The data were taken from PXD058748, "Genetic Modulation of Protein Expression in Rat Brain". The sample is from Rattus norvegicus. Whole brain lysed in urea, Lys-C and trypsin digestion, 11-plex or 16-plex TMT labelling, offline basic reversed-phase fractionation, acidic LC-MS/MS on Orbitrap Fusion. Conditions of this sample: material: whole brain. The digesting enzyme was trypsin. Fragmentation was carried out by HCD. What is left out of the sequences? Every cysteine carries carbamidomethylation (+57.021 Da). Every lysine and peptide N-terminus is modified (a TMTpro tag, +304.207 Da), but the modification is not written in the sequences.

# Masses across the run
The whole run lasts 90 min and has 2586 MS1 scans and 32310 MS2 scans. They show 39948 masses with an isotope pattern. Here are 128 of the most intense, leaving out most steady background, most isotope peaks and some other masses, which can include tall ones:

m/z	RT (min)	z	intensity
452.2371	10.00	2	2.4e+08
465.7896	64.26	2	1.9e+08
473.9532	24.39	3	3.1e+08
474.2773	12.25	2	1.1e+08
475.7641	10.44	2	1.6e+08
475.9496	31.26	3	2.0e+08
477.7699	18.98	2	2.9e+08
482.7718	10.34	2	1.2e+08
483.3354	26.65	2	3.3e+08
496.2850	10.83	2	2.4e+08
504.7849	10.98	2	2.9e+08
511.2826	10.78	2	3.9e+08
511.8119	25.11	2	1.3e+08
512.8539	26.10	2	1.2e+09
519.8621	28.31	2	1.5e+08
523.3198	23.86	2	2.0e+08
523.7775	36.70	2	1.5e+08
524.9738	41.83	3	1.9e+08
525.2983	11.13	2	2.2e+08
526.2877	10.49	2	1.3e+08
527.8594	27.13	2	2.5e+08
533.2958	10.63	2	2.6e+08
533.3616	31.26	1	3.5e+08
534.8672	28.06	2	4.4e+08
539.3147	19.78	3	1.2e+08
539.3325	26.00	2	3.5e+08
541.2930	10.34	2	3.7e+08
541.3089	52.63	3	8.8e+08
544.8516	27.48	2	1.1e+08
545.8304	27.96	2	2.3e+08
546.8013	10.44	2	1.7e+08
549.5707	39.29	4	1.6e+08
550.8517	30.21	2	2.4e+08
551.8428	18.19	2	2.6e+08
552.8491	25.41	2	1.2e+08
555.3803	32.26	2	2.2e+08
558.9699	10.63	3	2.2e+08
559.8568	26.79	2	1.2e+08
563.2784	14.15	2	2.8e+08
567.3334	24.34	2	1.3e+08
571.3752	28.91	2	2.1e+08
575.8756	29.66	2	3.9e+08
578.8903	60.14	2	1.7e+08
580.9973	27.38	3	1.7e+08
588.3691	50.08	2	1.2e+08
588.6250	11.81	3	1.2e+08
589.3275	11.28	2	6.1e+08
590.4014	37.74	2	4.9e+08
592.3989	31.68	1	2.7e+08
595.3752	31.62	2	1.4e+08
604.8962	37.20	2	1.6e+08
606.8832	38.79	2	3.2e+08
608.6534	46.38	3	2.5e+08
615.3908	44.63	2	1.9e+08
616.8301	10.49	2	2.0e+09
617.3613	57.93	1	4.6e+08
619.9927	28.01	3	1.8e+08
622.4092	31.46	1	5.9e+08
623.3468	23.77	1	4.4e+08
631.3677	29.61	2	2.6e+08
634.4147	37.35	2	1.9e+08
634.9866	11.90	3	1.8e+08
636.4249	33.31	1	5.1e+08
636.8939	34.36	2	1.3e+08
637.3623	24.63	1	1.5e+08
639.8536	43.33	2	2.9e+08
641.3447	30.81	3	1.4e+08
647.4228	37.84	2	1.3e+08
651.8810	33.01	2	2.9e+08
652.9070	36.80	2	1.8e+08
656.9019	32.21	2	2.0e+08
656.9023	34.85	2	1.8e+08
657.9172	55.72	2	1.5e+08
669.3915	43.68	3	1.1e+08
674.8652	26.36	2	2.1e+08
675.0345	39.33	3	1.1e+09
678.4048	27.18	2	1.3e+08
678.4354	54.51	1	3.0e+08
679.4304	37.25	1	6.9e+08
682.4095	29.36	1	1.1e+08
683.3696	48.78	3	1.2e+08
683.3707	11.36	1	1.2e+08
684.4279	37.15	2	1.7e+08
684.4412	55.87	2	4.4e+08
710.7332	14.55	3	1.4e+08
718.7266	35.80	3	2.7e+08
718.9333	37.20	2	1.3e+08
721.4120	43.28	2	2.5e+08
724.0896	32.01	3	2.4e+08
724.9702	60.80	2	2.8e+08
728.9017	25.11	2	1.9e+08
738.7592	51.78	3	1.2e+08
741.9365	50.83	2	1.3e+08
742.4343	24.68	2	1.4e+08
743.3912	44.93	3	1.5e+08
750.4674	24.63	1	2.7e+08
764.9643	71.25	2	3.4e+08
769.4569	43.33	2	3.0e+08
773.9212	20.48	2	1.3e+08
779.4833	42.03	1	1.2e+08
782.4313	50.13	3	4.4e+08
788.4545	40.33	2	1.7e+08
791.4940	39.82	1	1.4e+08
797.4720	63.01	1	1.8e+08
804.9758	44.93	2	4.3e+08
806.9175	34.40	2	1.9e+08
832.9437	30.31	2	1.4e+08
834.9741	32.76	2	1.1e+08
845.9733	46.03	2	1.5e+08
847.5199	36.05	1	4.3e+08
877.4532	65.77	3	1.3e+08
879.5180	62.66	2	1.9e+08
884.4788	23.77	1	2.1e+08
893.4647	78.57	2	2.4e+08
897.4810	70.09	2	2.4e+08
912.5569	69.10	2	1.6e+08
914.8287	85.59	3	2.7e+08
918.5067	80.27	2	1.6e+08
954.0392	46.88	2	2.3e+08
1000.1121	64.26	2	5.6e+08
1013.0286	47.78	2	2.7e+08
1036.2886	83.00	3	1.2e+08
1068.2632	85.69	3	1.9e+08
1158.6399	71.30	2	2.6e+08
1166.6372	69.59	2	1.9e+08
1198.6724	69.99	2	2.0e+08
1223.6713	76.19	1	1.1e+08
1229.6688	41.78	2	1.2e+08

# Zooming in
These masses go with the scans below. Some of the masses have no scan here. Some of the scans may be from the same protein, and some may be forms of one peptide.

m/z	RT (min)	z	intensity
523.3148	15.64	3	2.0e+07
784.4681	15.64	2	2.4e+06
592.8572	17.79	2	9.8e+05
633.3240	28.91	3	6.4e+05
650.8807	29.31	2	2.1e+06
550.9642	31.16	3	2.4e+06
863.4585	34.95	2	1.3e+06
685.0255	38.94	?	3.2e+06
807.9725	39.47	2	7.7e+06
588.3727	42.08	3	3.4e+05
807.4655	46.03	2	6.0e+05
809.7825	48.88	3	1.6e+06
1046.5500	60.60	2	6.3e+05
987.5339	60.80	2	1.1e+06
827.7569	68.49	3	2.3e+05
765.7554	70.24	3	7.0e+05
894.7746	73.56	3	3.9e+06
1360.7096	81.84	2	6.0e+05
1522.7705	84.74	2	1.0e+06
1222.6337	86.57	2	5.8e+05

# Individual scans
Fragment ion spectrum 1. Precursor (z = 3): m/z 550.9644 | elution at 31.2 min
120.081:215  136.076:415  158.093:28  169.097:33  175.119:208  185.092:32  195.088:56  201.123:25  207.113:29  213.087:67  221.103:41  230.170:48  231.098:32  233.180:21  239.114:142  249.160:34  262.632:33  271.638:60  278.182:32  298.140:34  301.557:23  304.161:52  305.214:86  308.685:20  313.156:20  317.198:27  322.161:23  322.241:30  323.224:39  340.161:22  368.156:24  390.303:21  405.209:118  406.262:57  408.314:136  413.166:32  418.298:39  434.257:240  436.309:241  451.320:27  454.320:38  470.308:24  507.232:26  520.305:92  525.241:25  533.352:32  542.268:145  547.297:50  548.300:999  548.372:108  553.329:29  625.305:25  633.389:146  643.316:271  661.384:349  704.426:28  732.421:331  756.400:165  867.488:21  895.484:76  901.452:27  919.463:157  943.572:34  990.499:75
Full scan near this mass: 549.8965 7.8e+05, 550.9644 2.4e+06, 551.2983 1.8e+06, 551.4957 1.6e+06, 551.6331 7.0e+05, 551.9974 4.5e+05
Likeliest peptide: ENIAYLTHTER
Match probability: 0.99
Other possibilities: n/a
Assignments:
120.081:215(?)  136.076:415(Imm-Y)  158.093:28(y1-17)  169.097:33(?)  175.119:208(y1)  185.092:32(?)  195.088:56(?)  201.123:25(?)  207.113:29(?)  213.087:67(TE-18 internal)  221.103:41(TH-18 internal)  230.170:48(?)  231.098:32(TE internal)  233.180:21(?)  239.114:142(TH internal)  249.160:34(?)  262.632:33(y4-18(2+))  271.638:60(y4(2+))  278.182:32(?)  298.140:34(?)  301.557:23(?)  304.161:52(y2)  305.214:86(whole tag)  308.685:20(?)  313.156:20(y5-18(2+))  317.198:27(?)  322.161:23(y5(2+))  322.241:30(?)  323.224:39(?)  340.161:22(THT internal)  368.156:24(HTE internal)  390.303:21(?)  405.209:118(y3)  406.262:57(a1)  408.314:136(?)  413.166:32(?)  418.298:39(?)  434.257:240(b1)  436.309:241(?)  451.320:27(?)  454.320:38(?)  470.308:24(?)  507.232:26(?)  520.305:92(a2)  525.241:25(y4-17)  533.352:32(?)  542.268:145(y4)  547.297:50(?)  548.300:999(b2)  548.372:108(?)  553.329:29(?)  625.305:25(y5-18)  633.389:146(a3)  643.316:271(y5)  661.384:349(b3)  704.426:28(a4)  732.421:331(b4)  756.400:165(y6)  867.488:21(a5)  895.484:76(b5)  901.452:27(y7-18)  919.463:157(y7)  943.572:34(?)  990.499:75(y8)

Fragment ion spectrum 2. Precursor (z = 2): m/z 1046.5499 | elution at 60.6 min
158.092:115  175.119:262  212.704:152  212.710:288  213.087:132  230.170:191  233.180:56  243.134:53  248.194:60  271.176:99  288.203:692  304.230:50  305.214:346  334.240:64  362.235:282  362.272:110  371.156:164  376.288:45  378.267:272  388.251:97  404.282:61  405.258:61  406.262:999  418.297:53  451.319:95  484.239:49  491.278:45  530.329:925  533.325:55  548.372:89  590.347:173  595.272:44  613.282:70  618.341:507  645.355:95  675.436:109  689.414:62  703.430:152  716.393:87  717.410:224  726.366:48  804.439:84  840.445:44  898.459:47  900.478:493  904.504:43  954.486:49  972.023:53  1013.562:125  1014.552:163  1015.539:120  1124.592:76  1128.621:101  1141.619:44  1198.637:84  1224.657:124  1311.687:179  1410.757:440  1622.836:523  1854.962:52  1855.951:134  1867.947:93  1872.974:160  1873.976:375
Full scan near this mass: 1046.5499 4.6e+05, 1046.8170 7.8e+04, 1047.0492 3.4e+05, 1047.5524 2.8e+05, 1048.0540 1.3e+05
Likeliest peptide: TPDVSM[Oxidation]QLPSADLELR
Match probability: 0.99
Other possibilities: n/a
Assignments:
158.092:115(y1-17)  175.119:262(y1)  212.704:152(?)  212.710:288(?)  213.087:132(PD internal)  230.170:191(?)  233.180:56(?)  243.134:53(LE internal)  248.194:60(?)  271.176:99(y2-17)  288.203:692(y2)  304.230:50(?)  305.214:346(whole tag)  334.240:64(?)  362.235:282(?)  362.272:110(?)  371.156:164(PSAD internal)  376.288:45(?)  378.267:272(a1)  388.251:97(?)  404.282:61(?)  405.258:61(?)  406.262:999(b1)  418.297:53(?)  451.319:95(?)  484.239:49(PSADL internal)  491.278:45(?)  530.329:925(y4)  533.325:55(?)  548.372:89(?)  590.347:173(a3)  595.272:44(?)  613.282:70(PSADLE internal)  618.341:507(b3)  645.355:95(y5)  675.436:109(?)  689.414:62(a4)  703.430:152(?)  716.393:87(y6)  717.410:224(b4)  726.366:48(?)  804.439:84(b5)  840.445:44(?)  898.459:47(?)  900.478:493(y8)  904.504:43(?)  954.486:49(?)  972.023:53(?)  1013.562:125(y9)  1014.552:163(prec-64(2+))  1015.539:120(b7-64)  1124.592:76(y10-17)  1128.621:101(b8-64)  1141.619:44(y10)  1198.637:84(?)  1224.657:124(y11-64)  1311.687:179(y12-64)  1410.757:440(y13-64)  1622.836:523(y15-64)  1854.962:52(?)  1855.951:134(?)  1867.947:93(?)  1872.974:160(?)  1873.976:375(?)

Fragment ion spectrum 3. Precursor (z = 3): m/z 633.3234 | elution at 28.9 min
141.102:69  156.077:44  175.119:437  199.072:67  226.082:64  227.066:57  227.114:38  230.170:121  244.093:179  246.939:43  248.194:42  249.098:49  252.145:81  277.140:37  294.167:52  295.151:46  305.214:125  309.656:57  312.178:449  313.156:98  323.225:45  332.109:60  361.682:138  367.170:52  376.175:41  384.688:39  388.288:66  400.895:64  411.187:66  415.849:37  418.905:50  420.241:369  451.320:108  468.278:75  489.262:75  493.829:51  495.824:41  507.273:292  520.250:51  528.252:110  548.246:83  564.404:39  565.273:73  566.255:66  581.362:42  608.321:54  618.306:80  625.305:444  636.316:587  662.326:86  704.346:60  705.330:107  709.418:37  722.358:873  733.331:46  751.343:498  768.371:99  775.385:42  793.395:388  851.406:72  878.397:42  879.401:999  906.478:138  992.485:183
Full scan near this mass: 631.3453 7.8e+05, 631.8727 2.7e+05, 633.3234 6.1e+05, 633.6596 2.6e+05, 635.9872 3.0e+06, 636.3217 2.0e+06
Likeliest peptide: DSEDQLLAPPSEHR
Match probability: 0.99
Other possibilities: n/a
Assignments:
141.102:69(?)  156.077:44(?)  175.119:437(y1)  199.072:67(?)  226.082:64(?)  227.066:57(?)  227.114:38(?)  230.170:121(?)  244.093:179(DQ internal)  246.939:43(?)  248.194:42(?)  249.098:49(?)  252.145:81(?)  277.140:37(?)  294.167:52(y2-18)  295.151:46(y2-17)  305.214:125(whole tag)  309.656:57(?)  312.178:449(y2)  313.156:98(y5(2+))  323.225:45(?)  332.109:60(SED internal)  361.682:138(y6(2+))  367.170:52(?)  376.175:41(?)  384.688:39(?)  388.288:66(?)  400.895:64(?)  411.187:66(PPSE internal)  415.849:37(?)  418.905:50(?)  420.241:369(b1)  451.320:108(?)  468.278:75(?)  489.262:75(b2-18)  493.829:51(?)  495.824:41(?)  507.273:292(b2)  520.250:51(?)  528.252:110(y4)  548.246:83(PPSEH internal)  564.404:39(?)  565.273:73(?)  566.255:66(?)  581.362:42(?)  608.321:54(a3)  618.306:80(b3-18)  625.305:444(y5)  636.316:587(b3)  662.326:86(?)  704.346:60(y6-18)  705.330:107(y6-17)  709.418:37(?)  722.358:873(y6)  733.331:46(b4-18)  751.343:498(b4)  768.371:99(?)  775.385:42(y7-18)  793.395:388(y7)  851.406:72(a5)  878.397:42(?)  879.401:999(b5)  906.478:138(y8)  992.485:183(b6)

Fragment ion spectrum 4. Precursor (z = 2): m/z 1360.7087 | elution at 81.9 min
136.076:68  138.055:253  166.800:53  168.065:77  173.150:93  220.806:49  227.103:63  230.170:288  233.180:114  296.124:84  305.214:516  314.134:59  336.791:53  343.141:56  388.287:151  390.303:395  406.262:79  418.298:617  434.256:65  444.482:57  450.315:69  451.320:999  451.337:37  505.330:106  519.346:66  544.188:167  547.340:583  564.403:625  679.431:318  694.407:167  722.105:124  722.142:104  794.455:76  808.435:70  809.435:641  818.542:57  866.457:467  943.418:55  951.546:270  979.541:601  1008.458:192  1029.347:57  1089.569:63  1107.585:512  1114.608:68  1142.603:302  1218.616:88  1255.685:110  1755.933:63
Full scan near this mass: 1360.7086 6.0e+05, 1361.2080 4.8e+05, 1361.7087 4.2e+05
Likeliest peptide: LEFDGLYITEQPSEDDIK
Match probability: 0.99
Other possibilities: n/a
Assignments:
136.076:68(Imm-Y)  138.055:253(?)  166.800:53(?)  168.065:77(?)  173.150:93(?)  220.806:49(?)  227.103:63(?)  230.170:288(?)  233.180:114(?)  296.124:84(PSE-18 internal)  305.214:516(whole tag)  314.134:59(PSE internal)  336.791:53(?)  343.141:56(?)  388.287:151(?)  390.303:395(a1)  406.262:79(?)  418.298:617(b1)  434.256:65(?)  444.482:57(?)  450.315:69(?)  451.320:999(y1)  451.337:37(?)  505.330:106(?)  519.346:66(a2)  544.188:167(PSEDD internal)  547.340:583(b2)  564.403:625(y2)  679.431:318(y3)  694.407:167(b3)  722.105:124(?)  722.142:104(?)  794.455:76(y4)  808.435:70(?)  809.435:641(b4)  818.542:57(?)  866.457:467(b5)  943.418:55(?)  951.546:270(a6)  979.541:601(b6)  1008.458:192(?)  1029.347:57(?)  1089.569:63(y7-18)  1107.585:512(y7)  1114.608:68(a7)  1142.603:302(b7)  1218.616:88(y8-17)  1255.685:110(b8)  1755.933:63(?)

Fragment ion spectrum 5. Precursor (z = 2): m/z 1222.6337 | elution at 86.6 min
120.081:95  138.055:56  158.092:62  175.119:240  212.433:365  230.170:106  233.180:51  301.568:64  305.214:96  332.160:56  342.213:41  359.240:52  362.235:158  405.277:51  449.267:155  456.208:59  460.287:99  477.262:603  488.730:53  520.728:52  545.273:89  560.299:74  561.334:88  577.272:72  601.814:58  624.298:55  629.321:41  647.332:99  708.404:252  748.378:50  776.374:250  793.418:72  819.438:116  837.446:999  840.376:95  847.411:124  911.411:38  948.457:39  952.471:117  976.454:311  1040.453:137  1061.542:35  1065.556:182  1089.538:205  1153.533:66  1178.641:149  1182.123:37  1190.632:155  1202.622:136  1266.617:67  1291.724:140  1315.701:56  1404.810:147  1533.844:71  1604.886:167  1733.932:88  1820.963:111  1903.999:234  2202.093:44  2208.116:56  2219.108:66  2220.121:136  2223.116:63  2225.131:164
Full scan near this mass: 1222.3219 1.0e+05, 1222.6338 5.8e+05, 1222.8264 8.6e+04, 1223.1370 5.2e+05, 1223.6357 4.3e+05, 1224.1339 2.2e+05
Likeliest peptide: GDM[Oxidation]SEAELLILDEFTTLAR
Match probability: 0.99
Other possibilities: n/a
Assignments:
120.081:95(Imm-F)  138.055:56(?)  158.092:62(y1-17)  175.119:240(y1)  212.433:365(?)  230.170:106(?)  233.180:51(?)  301.568:64(?)  305.214:96(whole tag)  332.160:56(?)  342.213:41(y3-17)  359.240:52(y3)  362.235:158(b1)  405.277:51(?)  449.267:155(a2)  456.208:59(?)  460.287:99(y4)  477.262:603(b2)  488.730:53(?)  520.728:52(?)  545.273:89(?)  560.299:74(b3-64)  561.334:88(y5)  577.272:72(?)  601.814:58(?)  624.298:55(b3)  629.321:41(?)  647.332:99(b4-64)  708.404:252(y6)  748.378:50(?)  776.374:250(b5-64)  793.418:72(?)  819.438:116(y7-18)  837.446:999(y7)  840.376:95(b5)  847.411:124(b6-64)  911.411:38(b6)  948.457:39(?)  952.471:117(y8)  976.454:311(b7-64)  1040.453:137(b7)  1061.542:35(?)  1065.556:182(y9)  1089.538:205(b8-64)  1153.533:66(b8)  1178.641:149(y10)  1182.123:37(?)  1190.632:155(prec-64(2+))  1202.622:136(b9-64)  1266.617:67(b9)  1291.724:140(y11)  1315.701:56(b10-64)  1404.810:147(y12)  1533.844:71(y13)  1604.886:167(y14)  1733.932:88(y15)  1820.963:111(y16)  1903.999:234(y17-64)  2202.093:44(?)  2208.116:56(?)  2219.108:66(?)  2220.121:136(?)  2223.116:63(?)  2225.131:164(?)

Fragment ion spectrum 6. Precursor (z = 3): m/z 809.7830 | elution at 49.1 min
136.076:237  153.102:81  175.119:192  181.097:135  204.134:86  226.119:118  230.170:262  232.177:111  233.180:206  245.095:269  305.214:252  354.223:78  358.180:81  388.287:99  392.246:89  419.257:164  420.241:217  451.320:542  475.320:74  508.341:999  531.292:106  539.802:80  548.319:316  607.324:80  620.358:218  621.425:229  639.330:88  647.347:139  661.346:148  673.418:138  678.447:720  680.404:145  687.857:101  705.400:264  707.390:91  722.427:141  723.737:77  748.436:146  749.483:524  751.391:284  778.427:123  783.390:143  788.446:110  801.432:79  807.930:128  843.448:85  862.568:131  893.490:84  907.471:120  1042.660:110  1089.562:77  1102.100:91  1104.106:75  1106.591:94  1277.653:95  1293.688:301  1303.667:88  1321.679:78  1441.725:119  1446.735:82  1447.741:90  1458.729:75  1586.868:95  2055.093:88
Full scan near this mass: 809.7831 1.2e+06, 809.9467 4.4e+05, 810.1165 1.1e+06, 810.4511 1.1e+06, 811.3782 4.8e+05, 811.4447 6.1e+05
Likeliest peptide: NFRPGTENTPM[Oxidation]IAGLGK
Match probability: 0.99
Other possibilities: n/a
Assignments:
136.076:237(?)  153.102:81(?)  175.119:192(?)  181.097:135(?)  204.134:86(?)  226.119:118(?)  230.170:262(?)  232.177:111(?)  233.180:206(?)  245.095:269(PM[Oxidation] internal)  305.214:252(whole tag)  354.223:78(?)  358.180:81(PM[Oxidation]I internal)  388.287:99(?)  392.246:89(?)  419.257:164(b1)  420.241:217(?)  451.320:542(y1)  475.320:74(?)  508.341:999(y2)  531.292:106(?)  539.802:80(?)  548.319:316(b2-18)  607.324:80(?)  620.358:218(?)  621.425:229(y3)  639.330:88(?)  647.347:139(?)  661.346:148(b9(2+))  673.418:138(?)  678.447:720(y4)  680.404:145(?)  687.857:101(?)  705.400:264(b3-17)  707.390:91(?)  722.427:141(b3)  723.737:77(?)  748.436:146(?)  749.483:524(y5)  751.391:284(?)  778.427:123(?)  783.390:143(b11(2+))  788.446:110(prec-64(3+))  801.432:79(?)  807.930:128(?)  843.448:85(?)  862.568:131(y6)  893.490:84(?)  907.471:120(?)  1042.660:110(y8-64)  1089.562:77(b7-17)  1102.100:91(?)  1104.106:75(?)  1106.591:94(b7)  1277.653:95(?)  1293.688:301(a9)  1303.667:88(b9-18)  1321.679:78(b9)  1441.725:119(?)  1446.735:82(?)  1447.741:90(?)  1458.729:75(?)  1586.868:95(?)  2055.093:88(?)

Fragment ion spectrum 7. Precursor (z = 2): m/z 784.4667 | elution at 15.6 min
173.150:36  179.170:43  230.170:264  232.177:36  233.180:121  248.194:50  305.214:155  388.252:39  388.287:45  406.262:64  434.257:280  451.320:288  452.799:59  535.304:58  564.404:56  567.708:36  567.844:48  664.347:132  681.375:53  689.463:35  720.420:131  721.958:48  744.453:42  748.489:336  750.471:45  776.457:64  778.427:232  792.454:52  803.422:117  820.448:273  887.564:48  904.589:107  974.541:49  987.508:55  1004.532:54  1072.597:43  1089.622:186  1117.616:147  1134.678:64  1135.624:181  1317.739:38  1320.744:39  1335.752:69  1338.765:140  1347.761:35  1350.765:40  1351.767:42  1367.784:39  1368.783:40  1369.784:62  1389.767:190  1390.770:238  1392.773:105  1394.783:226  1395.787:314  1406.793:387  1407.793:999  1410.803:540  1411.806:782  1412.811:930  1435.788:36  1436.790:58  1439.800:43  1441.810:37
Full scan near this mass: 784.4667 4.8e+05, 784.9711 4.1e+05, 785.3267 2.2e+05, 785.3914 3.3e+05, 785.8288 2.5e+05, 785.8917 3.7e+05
Likeliest peptide: ETERPSIK
Match probability: 0.99
Other possibilities: n/a
Assignments:
173.150:36(?)  179.170:43(?)  230.170:264(?)  232.177:36(?)  233.180:121(?)  248.194:50(?)  305.214:155(whole tag)  388.252:39(?)  388.287:45(?)  406.262:64(a1)  434.257:280(b1)  451.320:288(y1)  452.799:59(y5(2+))  535.304:58(b2)  564.404:56(y2)  567.708:36(?)  567.844:48(y7(2+))  664.347:132(b3)  681.375:53(?)  689.463:35(?)  720.420:131(?)  721.958:48(?)  744.453:42(?)  748.489:336(y4)  750.471:45(?)  776.457:64(?)  778.427:232(?)  792.454:52(a4)  803.422:117(b4-17)  820.448:273(b4)  887.564:48(y5-17)  904.589:107(y5)  974.541:49(?)  987.508:55(b6-17)  1004.532:54(b6)  1072.597:43(?)  1089.622:186(a7)  1117.616:147(b7)  1134.678:64(y7)  1135.624:181(?)  1317.739:38(?)  1320.744:39(?)  1335.752:69(?)  1338.765:140(?)  1347.761:35(?)  1350.765:40(?)  1351.767:42(?)  1367.784:39(?)  1368.783:40(?)  1369.784:62(?)  1389.767:190(?)  1390.770:238(?)  1392.773:105(?)  1394.783:226(?)  1395.787:314(?)  1406.793:387(?)  1407.793:999(?)  1410.803:540(?)  1411.806:782(?)  1412.811:930(?)  1435.788:36(?)  1436.790:58(?)  1439.800:43(?)  1441.810:37(?)

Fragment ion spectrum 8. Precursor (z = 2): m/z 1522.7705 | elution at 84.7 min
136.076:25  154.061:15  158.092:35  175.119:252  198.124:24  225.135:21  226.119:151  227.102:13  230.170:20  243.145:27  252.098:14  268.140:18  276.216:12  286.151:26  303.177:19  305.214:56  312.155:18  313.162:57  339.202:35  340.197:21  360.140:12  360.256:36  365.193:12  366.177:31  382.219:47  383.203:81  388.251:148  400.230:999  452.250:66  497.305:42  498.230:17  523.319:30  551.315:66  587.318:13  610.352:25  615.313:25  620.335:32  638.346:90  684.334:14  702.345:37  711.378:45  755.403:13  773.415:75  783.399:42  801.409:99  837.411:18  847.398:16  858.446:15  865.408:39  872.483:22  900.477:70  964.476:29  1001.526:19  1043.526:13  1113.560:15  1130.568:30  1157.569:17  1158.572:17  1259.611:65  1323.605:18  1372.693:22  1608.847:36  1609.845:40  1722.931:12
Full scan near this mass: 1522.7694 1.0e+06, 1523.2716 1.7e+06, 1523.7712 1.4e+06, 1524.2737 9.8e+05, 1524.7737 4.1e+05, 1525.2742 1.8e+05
Likeliest peptide: M[Oxidation]YSYVTEELPQLINANFPVDPQR
Match probability: 0.99
Other possibilities: n/a
Assignments:
136.076:25(Imm-Y)  154.061:15(?)  158.092:35(y1-17)  175.119:252(y1)  198.124:24(PQ-28 internal)  225.135:21(?)  226.119:151(PQ internal)  227.102:13(?)  230.170:20(?)  243.145:27(?)  252.098:14(?)  268.140:18(?)  276.216:12(?)  286.151:26(y2-17)  303.177:19(y2)  305.214:56(whole tag)  312.155:18(PVD internal)  313.162:57(?)  339.202:35(LPQ internal)  340.197:21(?)  360.140:12(TEE internal)  360.256:36(?)  365.193:12(?)  366.177:31(?)  382.219:47(y3-18)  383.203:81(y3-17)  388.251:148(?)  400.230:999(y3)  452.250:66(b1)  497.305:42(?)  498.230:17(y4-17)  523.319:30(?)  551.315:66(b2-64)  587.318:13(a2)  610.352:25(?)  615.313:25(b2)  620.335:32(?)  638.346:90(b3-64)  684.334:14(b3-18)  702.345:37(b3)  711.378:45(y6)  755.403:13(?)  773.415:75(?)  783.399:42(?)  801.409:99(b4-64)  837.411:18(a4)  847.398:16(b4-18)  858.446:15(y7)  865.408:39(b4)  872.483:22(?)  900.477:70(b5-64)  964.476:29(b5)  1001.526:19(b6-64)  1043.526:13(y9)  1113.560:15(?)  1130.568:30(b7-64)  1157.569:17(y10)  1158.572:17(y10 M+1)  1259.611:65(b8-64)  1323.605:18(b8)  1372.693:22(b9-64)  1608.847:36(y14)  1609.845:40(y14 M+1)  1722.931:12(?)

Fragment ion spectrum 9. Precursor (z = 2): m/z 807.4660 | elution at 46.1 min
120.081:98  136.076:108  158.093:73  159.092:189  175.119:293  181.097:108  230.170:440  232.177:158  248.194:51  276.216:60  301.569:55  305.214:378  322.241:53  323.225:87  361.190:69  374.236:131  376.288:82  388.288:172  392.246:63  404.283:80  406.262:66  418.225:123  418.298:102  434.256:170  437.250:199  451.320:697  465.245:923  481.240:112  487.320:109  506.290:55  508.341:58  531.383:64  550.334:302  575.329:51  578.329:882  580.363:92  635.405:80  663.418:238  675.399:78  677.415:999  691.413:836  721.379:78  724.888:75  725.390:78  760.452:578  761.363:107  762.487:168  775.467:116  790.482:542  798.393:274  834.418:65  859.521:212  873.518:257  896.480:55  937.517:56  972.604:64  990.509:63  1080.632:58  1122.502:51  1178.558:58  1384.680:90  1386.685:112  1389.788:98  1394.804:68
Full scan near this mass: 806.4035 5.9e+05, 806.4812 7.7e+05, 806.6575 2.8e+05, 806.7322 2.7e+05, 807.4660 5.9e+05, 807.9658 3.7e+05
Likeliest peptide: CIIVM[Oxidation]PEK
Match probability: 0.99
Other possibilities: n/a
Assignments:
120.081:98(?)  136.076:108(?)  158.093:73(?)  159.092:189(?)  175.119:293(?)  181.097:108(?)  230.170:440(?)  232.177:158(?)  248.194:51(?)  276.216:60(?)  301.569:55(?)  305.214:378(whole tag)  322.241:53(?)  323.225:87(?)  361.190:69(?)  374.236:131(?)  376.288:82(?)  388.288:172(?)  392.246:63(?)  404.283:80(?)  406.262:66(?)  418.225:123(?)  418.298:102(?)  434.256:170(?)  437.250:199(a1)  451.320:697(y1)  465.245:923(b1)  481.240:112(?)  487.320:109(?)  506.290:55(?)  508.341:58(?)  531.383:64(?)  550.334:302(a2)  575.329:51(?)  578.329:882(b2)  580.363:92(y2)  635.405:80(?)  663.418:238(a3)  675.399:78(?)  677.415:999(y3)  691.413:836(b3)  721.379:78(?)  724.888:75(?)  725.390:78(?)  760.452:578(y4-64)  761.363:107(?)  762.487:168(a4)  775.467:116(prec-64(2+))  790.482:542(b4)  798.393:274(?)  834.418:65(?)  859.521:212(y5-64)  873.518:257(b5-64)  896.480:55(?)  937.517:56(b5)  972.604:64(y6-64)  990.509:63(?)  1080.632:58(?)  1122.502:51(?)  1178.558:58(?)  1384.680:90(?)  1386.685:112(?)  1389.788:98(?)  1394.804:68(?)

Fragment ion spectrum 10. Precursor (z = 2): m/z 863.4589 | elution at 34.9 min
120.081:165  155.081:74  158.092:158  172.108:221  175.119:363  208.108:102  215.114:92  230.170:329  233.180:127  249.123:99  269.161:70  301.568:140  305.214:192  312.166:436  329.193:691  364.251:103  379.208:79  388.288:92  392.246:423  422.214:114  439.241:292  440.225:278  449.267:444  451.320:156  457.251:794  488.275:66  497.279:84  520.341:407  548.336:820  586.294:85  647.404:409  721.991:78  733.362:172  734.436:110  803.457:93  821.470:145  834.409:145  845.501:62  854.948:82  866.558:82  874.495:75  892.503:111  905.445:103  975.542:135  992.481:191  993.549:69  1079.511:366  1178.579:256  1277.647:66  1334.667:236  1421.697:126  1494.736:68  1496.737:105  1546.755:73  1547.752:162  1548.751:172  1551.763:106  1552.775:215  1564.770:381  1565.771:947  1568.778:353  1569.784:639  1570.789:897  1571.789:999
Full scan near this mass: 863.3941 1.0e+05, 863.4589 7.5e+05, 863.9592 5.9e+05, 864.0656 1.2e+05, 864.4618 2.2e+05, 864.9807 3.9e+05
Likeliest peptide: SGVVSSATFEQPGR
Match probability: 0.99
Other possibilities: n/a
Assignments:
120.081:165(Imm-F)  155.081:74(PG internal)  158.092:158(y1-17)  172.108:221(?)  175.119:363(y1)  208.108:102(?)  215.114:92(y2-17)  230.170:329(?)  233.180:127(?)  249.123:99(TF internal)  269.161:70(?)  301.568:140(?)  305.214:192(whole tag)  312.166:436(y3-17)  329.193:691(y3)  364.251:103(a1)  379.208:79(?)  388.288:92(?)  392.246:423(b1)  422.214:114(?)  439.241:292(y4-18)  440.225:278(y4-17)  449.267:444(b2)  451.320:156(?)  457.251:794(y4)  488.275:66(?)  497.279:84(?)  520.341:407(a3)  548.336:820(b3)  586.294:85(y5)  647.404:409(b4)  721.991:78(?)  733.362:172(y6)  734.436:110(b5)  803.457:93(b6-18)  821.470:145(b6)  834.409:145(y7)  845.501:62(?)  854.948:82(prec-17(2+))  866.558:82(?)  874.495:75(b7-18)  892.503:111(b7)  905.445:103(y8)  975.542:135(b8-18)  992.481:191(y9)  993.549:69(b8)  1079.511:366(y10)  1178.579:256(y11)  1277.647:66(y12)  1334.667:236(y13)  1421.697:126(?)  1494.736:68(?)  1496.737:105(?)  1546.755:73(?)  1547.752:162(?)  1548.751:172(?)  1551.763:106(?)  1552.775:215(?)  1564.770:381(?)  1565.771:947(?)  1568.778:353(?)  1569.784:639(?)  1570.789:897(?)  1571.789:999(?)

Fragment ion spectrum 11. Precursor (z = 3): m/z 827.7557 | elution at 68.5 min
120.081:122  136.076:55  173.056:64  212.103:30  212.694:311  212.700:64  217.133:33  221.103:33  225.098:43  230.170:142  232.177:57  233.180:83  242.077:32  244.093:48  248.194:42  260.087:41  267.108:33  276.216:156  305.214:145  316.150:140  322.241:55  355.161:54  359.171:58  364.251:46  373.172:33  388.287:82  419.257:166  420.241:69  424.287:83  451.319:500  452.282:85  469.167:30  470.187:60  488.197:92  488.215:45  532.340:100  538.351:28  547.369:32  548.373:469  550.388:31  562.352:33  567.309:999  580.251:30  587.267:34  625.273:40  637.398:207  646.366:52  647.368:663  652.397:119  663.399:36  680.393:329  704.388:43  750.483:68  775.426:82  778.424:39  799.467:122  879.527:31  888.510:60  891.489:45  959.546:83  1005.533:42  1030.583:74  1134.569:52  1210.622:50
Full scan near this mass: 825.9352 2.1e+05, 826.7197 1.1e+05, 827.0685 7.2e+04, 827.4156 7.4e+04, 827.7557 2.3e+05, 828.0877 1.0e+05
Likeliest peptide: NLDPFNEHSDEELWK
Match probability: 0.99
Other possibilities: n/a
Assignments:
120.081:122(Imm-F)  136.076:55(?)  173.056:64(?)  212.103:30(?)  212.694:311(?)  212.700:64(?)  217.133:33(?)  221.103:33(?)  225.098:43(?)  230.170:142(?)  232.177:57(?)  233.180:83(?)  242.077:32(?)  244.093:48(?)  248.194:42(?)  260.087:41(?)  267.108:33(?)  276.216:156(?)  305.214:145(whole tag)  316.150:140(?)  322.241:55(?)  355.161:54(?)  359.171:58(PFN internal)  364.251:46(?)  373.172:33(?)  388.287:82(?)  419.257:166(b1)  420.241:69(?)  424.287:83(?)  451.319:500(y1)  452.282:85(?)  469.167:30(EHSD internal)  470.187:60(?)  488.197:92(?)  488.215:45(PFNE internal)  532.340:100(b2)  538.351:28(?)  547.369:32(?)  548.373:469(?)  550.388:31(?)  562.352:33(?)  567.309:999(?)  580.251:30(?)  587.267:34(?)  625.273:40(PFNEH internal)  637.398:207(y2)  646.366:52(?)  647.368:663(b3)  652.397:119(?)  663.399:36(?)  680.393:329(?)  704.388:43(?)  750.483:68(y3)  775.426:82(?)  778.424:39(?)  799.467:122(?)  879.527:31(y4)  888.510:60(?)  891.489:45(b5)  959.546:83(?)  1005.533:42(b6)  1030.583:74(?)  1134.569:52(b7)  1210.622:50(y7)

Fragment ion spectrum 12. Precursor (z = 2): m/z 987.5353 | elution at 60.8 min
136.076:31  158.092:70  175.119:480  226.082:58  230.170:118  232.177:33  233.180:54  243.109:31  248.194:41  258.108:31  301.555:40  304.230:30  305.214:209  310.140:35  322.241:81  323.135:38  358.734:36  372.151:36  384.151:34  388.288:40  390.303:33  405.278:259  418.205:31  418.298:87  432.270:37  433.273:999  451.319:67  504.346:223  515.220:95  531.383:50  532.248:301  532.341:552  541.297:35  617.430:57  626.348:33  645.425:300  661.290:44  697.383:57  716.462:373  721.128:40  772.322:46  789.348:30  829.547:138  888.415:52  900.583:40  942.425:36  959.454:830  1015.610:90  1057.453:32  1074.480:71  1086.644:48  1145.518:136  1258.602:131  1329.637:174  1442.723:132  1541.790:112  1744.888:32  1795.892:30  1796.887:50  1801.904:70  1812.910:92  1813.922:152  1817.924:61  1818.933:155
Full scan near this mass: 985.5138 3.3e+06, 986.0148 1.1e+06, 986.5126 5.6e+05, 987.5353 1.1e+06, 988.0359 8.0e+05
Likeliest peptide: QVIALADAVQENQDR
Match probability: 0.99
Other possibilities: n/a
Assignments:
136.076:31(?)  158.092:70(y1-17)  175.119:480(y1)  226.082:58(?)  230.170:118(?)  232.177:33(?)  233.180:54(?)  243.109:31(NQ internal)  248.194:41(?)  258.108:31(QE internal)  301.555:40(?)  304.230:30(?)  305.214:209(whole tag)  310.140:35(?)  322.241:81(?)  323.135:38(?)  358.734:36(?)  372.151:36(QEN internal)  384.151:34(?)  388.288:40(?)  390.303:33(?)  405.278:259(a1)  418.205:31(y3)  418.298:87(?)  432.270:37(?)  433.273:999(b1)  451.319:67(?)  504.346:223(a2)  515.220:95(y4-17)  531.383:50(?)  532.248:301(y4)  532.341:552(b2)  541.297:35(?)  617.430:57(a3)  626.348:33(?)  645.425:300(b3)  661.290:44(y5)  697.383:57(?)  716.462:373(b4)  721.128:40(?)  772.322:46(y6-17)  789.348:30(y6)  829.547:138(b5)  888.415:52(y7)  900.583:40(b6)  942.425:36(y8-17)  959.454:830(y8)  1015.610:90(b7)  1057.453:32(y9-17)  1074.480:71(y9)  1086.644:48(b8)  1145.518:136(y10)  1258.602:131(y11)  1329.637:174(y12)  1442.723:132(y13)  1541.790:112(y14)  1744.888:32(?)  1795.892:30(?)  1796.887:50(?)  1801.904:70(?)  1812.910:92(?)  1813.922:152(?)  1817.924:61(?)  1818.933:155(?)

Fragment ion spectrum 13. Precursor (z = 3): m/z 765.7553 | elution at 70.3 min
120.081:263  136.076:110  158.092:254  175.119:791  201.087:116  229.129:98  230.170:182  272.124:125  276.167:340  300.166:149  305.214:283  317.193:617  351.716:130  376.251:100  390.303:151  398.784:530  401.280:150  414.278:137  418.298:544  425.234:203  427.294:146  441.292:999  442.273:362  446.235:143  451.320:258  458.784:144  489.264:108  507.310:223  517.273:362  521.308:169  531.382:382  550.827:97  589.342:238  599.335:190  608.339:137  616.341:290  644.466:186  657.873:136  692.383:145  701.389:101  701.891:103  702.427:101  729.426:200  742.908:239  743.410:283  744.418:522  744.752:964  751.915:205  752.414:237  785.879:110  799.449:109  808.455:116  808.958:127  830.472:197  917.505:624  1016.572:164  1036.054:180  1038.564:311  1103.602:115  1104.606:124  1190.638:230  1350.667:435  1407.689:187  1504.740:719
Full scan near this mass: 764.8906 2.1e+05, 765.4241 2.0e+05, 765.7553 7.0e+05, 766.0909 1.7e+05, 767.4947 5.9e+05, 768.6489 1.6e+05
Likeliest peptide: IILM[Oxidation]PGCSSVSTLVAEAAR
Match probability: 0.90
Other possibilities: n/a
Assignments:
120.081:263(?)  136.076:110(?)  158.092:254(y1-17)  175.119:791(y1)  201.087:116(AE internal)  229.129:98(y2-17)  230.170:182(?)  272.124:125(AEA internal)  276.167:340(?)  300.166:149(y3-17)  305.214:283(whole tag)  317.193:617(y3)  351.716:130(?)  376.251:100(?)  390.303:151(a1)  398.784:530(?)  401.280:150(?)  414.278:137(?)  418.298:544(b1)  425.234:203(?)  427.294:146(?)  441.292:999(?)  442.273:362(?)  446.235:143(y4)  451.320:258(?)  458.784:144(?)  489.264:108(?)  507.310:223(?)  517.273:362(y5)  521.308:169(?)  531.382:382(b2)  550.827:97(?)  589.342:238(?)  599.335:190(?)  608.339:137(?)  616.341:290(y6)  644.466:186(b3)  657.873:136(?)  692.383:145(?)  701.389:101(?)  701.891:103(?)  702.427:101(?)  729.426:200(y7)  742.908:239(?)  743.410:283(?)  744.418:522(prec-64(3+))  744.752:964(prec-64(3+) M+1)  751.915:205(?)  752.414:237(?)  785.879:110(?)  799.449:109(?)  808.455:116(?)  808.958:127(?)  830.472:197(y8)  917.505:624(y9)  1016.572:164(y10)  1036.054:180(?)  1038.564:311(?)  1103.602:115(y11)  1104.606:124(y11 M+1)  1190.638:230(y12)  1350.667:435(y13)  1407.689:187(y14)  1504.740:719(y15)

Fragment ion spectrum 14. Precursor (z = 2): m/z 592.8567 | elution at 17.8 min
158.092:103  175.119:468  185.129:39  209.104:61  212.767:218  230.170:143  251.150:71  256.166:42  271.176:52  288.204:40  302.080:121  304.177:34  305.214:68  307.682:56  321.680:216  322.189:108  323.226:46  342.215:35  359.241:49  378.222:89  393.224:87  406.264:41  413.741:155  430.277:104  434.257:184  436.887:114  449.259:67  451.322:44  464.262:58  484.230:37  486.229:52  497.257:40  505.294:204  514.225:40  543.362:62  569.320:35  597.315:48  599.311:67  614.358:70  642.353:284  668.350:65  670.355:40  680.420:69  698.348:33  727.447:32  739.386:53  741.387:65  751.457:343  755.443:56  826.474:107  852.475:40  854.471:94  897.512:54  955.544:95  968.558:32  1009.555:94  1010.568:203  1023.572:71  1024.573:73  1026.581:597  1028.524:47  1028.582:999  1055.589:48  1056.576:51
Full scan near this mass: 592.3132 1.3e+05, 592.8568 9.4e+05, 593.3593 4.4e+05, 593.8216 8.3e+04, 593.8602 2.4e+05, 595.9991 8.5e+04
Likeliest peptide: EAHLAALR
Match probability: 0.99
Other possibilities: n/a
Assignments:
158.092:103(y1-17)  175.119:468(y1)  185.129:39(?)  209.104:61(?)  212.767:218(?)  230.170:143(?)  251.150:71(?)  256.166:42(LAA internal)  271.176:52(y2-17)  288.204:40(y2)  302.080:121(?)  304.177:34(?)  305.214:68(whole tag)  307.682:56(?)  321.680:216(?)  322.189:108(AHL internal)  323.226:46(?)  342.215:35(y3-17)  359.241:49(y3)  378.222:89(b4(2+))  393.224:87(AHLA internal)  406.264:41(a1)  413.741:155(b5(2+))  430.277:104(y4)  434.257:184(b1)  436.887:114(?)  449.259:67(b6(2+))  451.322:44(?)  464.262:58(?)  484.230:37(?)  486.229:52(?)  497.257:40(?)  505.294:204(b2)  514.225:40(?)  543.362:62(y5)  569.320:35(?)  597.315:48(?)  599.311:67(?)  614.358:70(a3)  642.353:284(b3)  668.350:65(?)  670.355:40(?)  680.420:69(y6)  698.348:33(?)  727.447:32(a4)  739.386:53(?)  741.387:65(?)  751.457:343(y7)  755.443:56(b4)  826.474:107(b5)  852.475:40(?)  854.471:94(?)  897.512:54(b6)  955.544:95(?)  968.558:32(?)  1009.555:94(?)  1010.568:203(?)  1023.572:71(?)  1024.573:73(?)  1026.581:597(?)  1028.524:47(?)  1028.582:999(?)  1055.589:48(?)  1056.576:51(?)

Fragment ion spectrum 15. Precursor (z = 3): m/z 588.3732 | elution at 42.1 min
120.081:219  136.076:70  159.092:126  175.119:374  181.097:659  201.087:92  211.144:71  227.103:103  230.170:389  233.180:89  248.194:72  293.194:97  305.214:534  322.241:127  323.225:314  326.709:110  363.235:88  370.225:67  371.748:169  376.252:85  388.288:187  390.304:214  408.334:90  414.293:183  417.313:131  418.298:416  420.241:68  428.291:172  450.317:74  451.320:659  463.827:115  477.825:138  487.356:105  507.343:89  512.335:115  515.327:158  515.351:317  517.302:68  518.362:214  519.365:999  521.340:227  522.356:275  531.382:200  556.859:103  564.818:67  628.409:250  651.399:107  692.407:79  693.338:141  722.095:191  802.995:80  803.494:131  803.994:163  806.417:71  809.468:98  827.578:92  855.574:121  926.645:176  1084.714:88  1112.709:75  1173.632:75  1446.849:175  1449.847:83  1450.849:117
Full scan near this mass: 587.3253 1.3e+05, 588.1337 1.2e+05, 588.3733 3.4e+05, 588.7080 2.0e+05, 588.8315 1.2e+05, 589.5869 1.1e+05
Likeliest peptide: RALPLVSAEAK
Match probability: 0.98
Other possibilities: n/a
Assignments:
120.081:219(?)  136.076:70(?)  159.092:126(?)  175.119:374(?)  181.097:659(?)  201.087:92(?)  211.144:71(?)  227.103:103(?)  230.170:389(?)  233.180:89(?)  248.194:72(?)  293.194:97(?)  305.214:534(whole tag)  322.241:127(?)  323.225:314(b3(2+))  326.709:110(?)  363.235:88(b4-17(2+))  370.225:67(?)  371.748:169(b4(2+))  376.252:85(?)  388.288:187(?)  390.304:214(?)  408.334:90(?)  414.293:183(?)  417.313:131(?)  418.298:416(?)  420.241:68(?)  428.291:172(b5(2+))  450.317:74(?)  451.320:659(y1)  463.827:115(?)  477.825:138(b6(2+))  487.356:105(?)  507.343:89(?)  512.335:115(b7-18(2+))  515.327:158(b2-17)  515.351:317(?)  517.302:68(?)  518.362:214(?)  519.365:999(?)  521.340:227(b7(2+))  522.356:275(y2)  531.382:200(?)  556.859:103(b8(2+))  564.818:67(?)  628.409:250(b3-17)  651.399:107(y3)  692.407:79(?)  693.338:141(?)  722.095:191(?)  802.995:80(?)  803.494:131(?)  803.994:163(?)  806.417:71(?)  809.468:98(y5)  827.578:92(a5)  855.574:121(b5)  926.645:176(?)  1084.714:88(a8)  1112.709:75(b8)  1173.632:75(?)  1446.849:175(?)  1449.847:83(?)  1450.849:117(?)

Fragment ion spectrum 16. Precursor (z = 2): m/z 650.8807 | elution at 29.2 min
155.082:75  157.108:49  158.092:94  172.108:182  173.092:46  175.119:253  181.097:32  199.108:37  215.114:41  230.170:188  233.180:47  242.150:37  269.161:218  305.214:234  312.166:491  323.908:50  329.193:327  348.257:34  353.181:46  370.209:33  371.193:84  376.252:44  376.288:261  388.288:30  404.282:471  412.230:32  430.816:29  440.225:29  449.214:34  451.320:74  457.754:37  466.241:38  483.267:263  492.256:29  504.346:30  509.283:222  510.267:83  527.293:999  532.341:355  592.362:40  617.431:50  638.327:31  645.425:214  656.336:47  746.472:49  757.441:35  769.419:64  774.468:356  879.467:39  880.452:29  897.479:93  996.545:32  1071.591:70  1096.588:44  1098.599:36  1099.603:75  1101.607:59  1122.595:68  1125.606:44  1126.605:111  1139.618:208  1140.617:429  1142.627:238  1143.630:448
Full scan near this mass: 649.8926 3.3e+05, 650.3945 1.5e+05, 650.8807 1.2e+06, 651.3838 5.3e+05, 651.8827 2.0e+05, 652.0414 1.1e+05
Likeliest peptide: VQLEPTPGR
Match probability: 0.99
Other possibilities: n/a
Assignments:
155.082:75(PG internal)  157.108:49(y1-18)  158.092:94(y1-17)  172.108:182(?)  173.092:46(?)  175.119:253(y1)  181.097:32(PT-18 internal)  199.108:37(PT internal)  215.114:41(y2-17)  230.170:188(?)  233.180:47(?)  242.150:37(QL internal)  269.161:218(?)  305.214:234(whole tag)  312.166:491(y3-17)  323.908:50(?)  329.193:327(y3)  348.257:34(?)  353.181:46(PTPG internal)  370.209:33(?)  371.193:84(QLE internal)  376.252:44(?)  376.288:261(a1)  388.288:30(?)  404.282:471(b1)  412.230:32(y4-18)  430.816:29(?)  440.225:29(?)  449.214:34(?)  451.320:74(?)  457.754:37(?)  466.241:38(?)  483.267:263(?)  492.256:29(?)  504.346:30(a2)  509.283:222(y5-18)  510.267:83(y5-17)  527.293:999(y5)  532.341:355(b2)  592.362:40(?)  617.431:50(a3)  638.327:31(y6-18)  645.425:214(b3)  656.336:47(y6)  746.472:49(a4)  757.441:35(b4-17)  769.419:64(y7)  774.468:356(b4)  879.467:39(y8-18)  880.452:29(y8-17)  897.479:93(y8)  996.545:32(?)  1071.591:70(?)  1096.588:44(?)  1098.599:36(?)  1099.603:75(?)  1101.607:59(?)  1122.595:68(?)  1125.606:44(?)  1126.605:111(?)  1139.618:208(?)  1140.617:429(?)  1142.627:238(?)  1143.630:448(?)

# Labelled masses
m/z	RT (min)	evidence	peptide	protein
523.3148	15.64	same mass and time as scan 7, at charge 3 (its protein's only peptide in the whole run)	ETERPSIK	Anln (rests on one peptide)
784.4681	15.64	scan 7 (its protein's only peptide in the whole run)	ETERPSIK	Anln (rests on one peptide)
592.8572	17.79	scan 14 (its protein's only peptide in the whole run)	EAHLAALR	Stmn3 (rests on one peptide)
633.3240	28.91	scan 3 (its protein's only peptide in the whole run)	DSEDQLLAPPSEHR	Epb41l1 (or a close relative) (rests on one peptide)
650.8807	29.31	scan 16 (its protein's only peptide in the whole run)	VQLEPTPGR	Dguok (rests on one peptide)
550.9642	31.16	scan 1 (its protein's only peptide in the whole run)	ENIAYLTHTER	Tfip11 (rests on one peptide)
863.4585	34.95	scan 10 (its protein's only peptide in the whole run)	SGVVSSATFEQPGR	Pgs1 (rests on one peptide)
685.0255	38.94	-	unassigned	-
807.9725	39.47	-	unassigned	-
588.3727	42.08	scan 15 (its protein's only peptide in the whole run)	RALPLVSAEAK	Mical3 (rests on one peptide)
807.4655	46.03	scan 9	CIIVM[Oxidation]PEK	Cbs
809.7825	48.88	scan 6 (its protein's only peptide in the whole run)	NFRPGTENTPM[Oxidation]IAGLGK	Scly (rests on one peptide)
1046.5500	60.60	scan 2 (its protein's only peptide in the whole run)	TPDVSM[Oxidation]QLPSADLELR	Ahnak2 (rests on one peptide)
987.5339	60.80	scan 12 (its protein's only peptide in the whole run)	QVIALADAVQENQDR	Bbs9 (rests on one peptide)
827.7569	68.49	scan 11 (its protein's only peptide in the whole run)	NLDPFNEHSDEELWK	Abcc4 (rests on one peptide)
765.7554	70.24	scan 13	IILM[Oxidation]PGCSSVSTLVAEAAR	Gabbr1
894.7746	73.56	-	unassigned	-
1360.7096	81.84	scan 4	LEFDGLYITEQPSEDDIK	Ryr2
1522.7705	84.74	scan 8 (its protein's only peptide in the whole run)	M[Oxidation]YSYVTEELPQLINANFPVDPQR	Esd (rests on one peptide)
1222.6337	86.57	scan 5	GDM[Oxidation]SEAELLILDEFTTLAR	Ryr2

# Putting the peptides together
- Scans 4 and 5: 2 peptides of Ryanodine receptor 2 (Ryr2, B0LPN4). These scans cover residues 3338-3356 and 4598-4615 of its 4955 residues.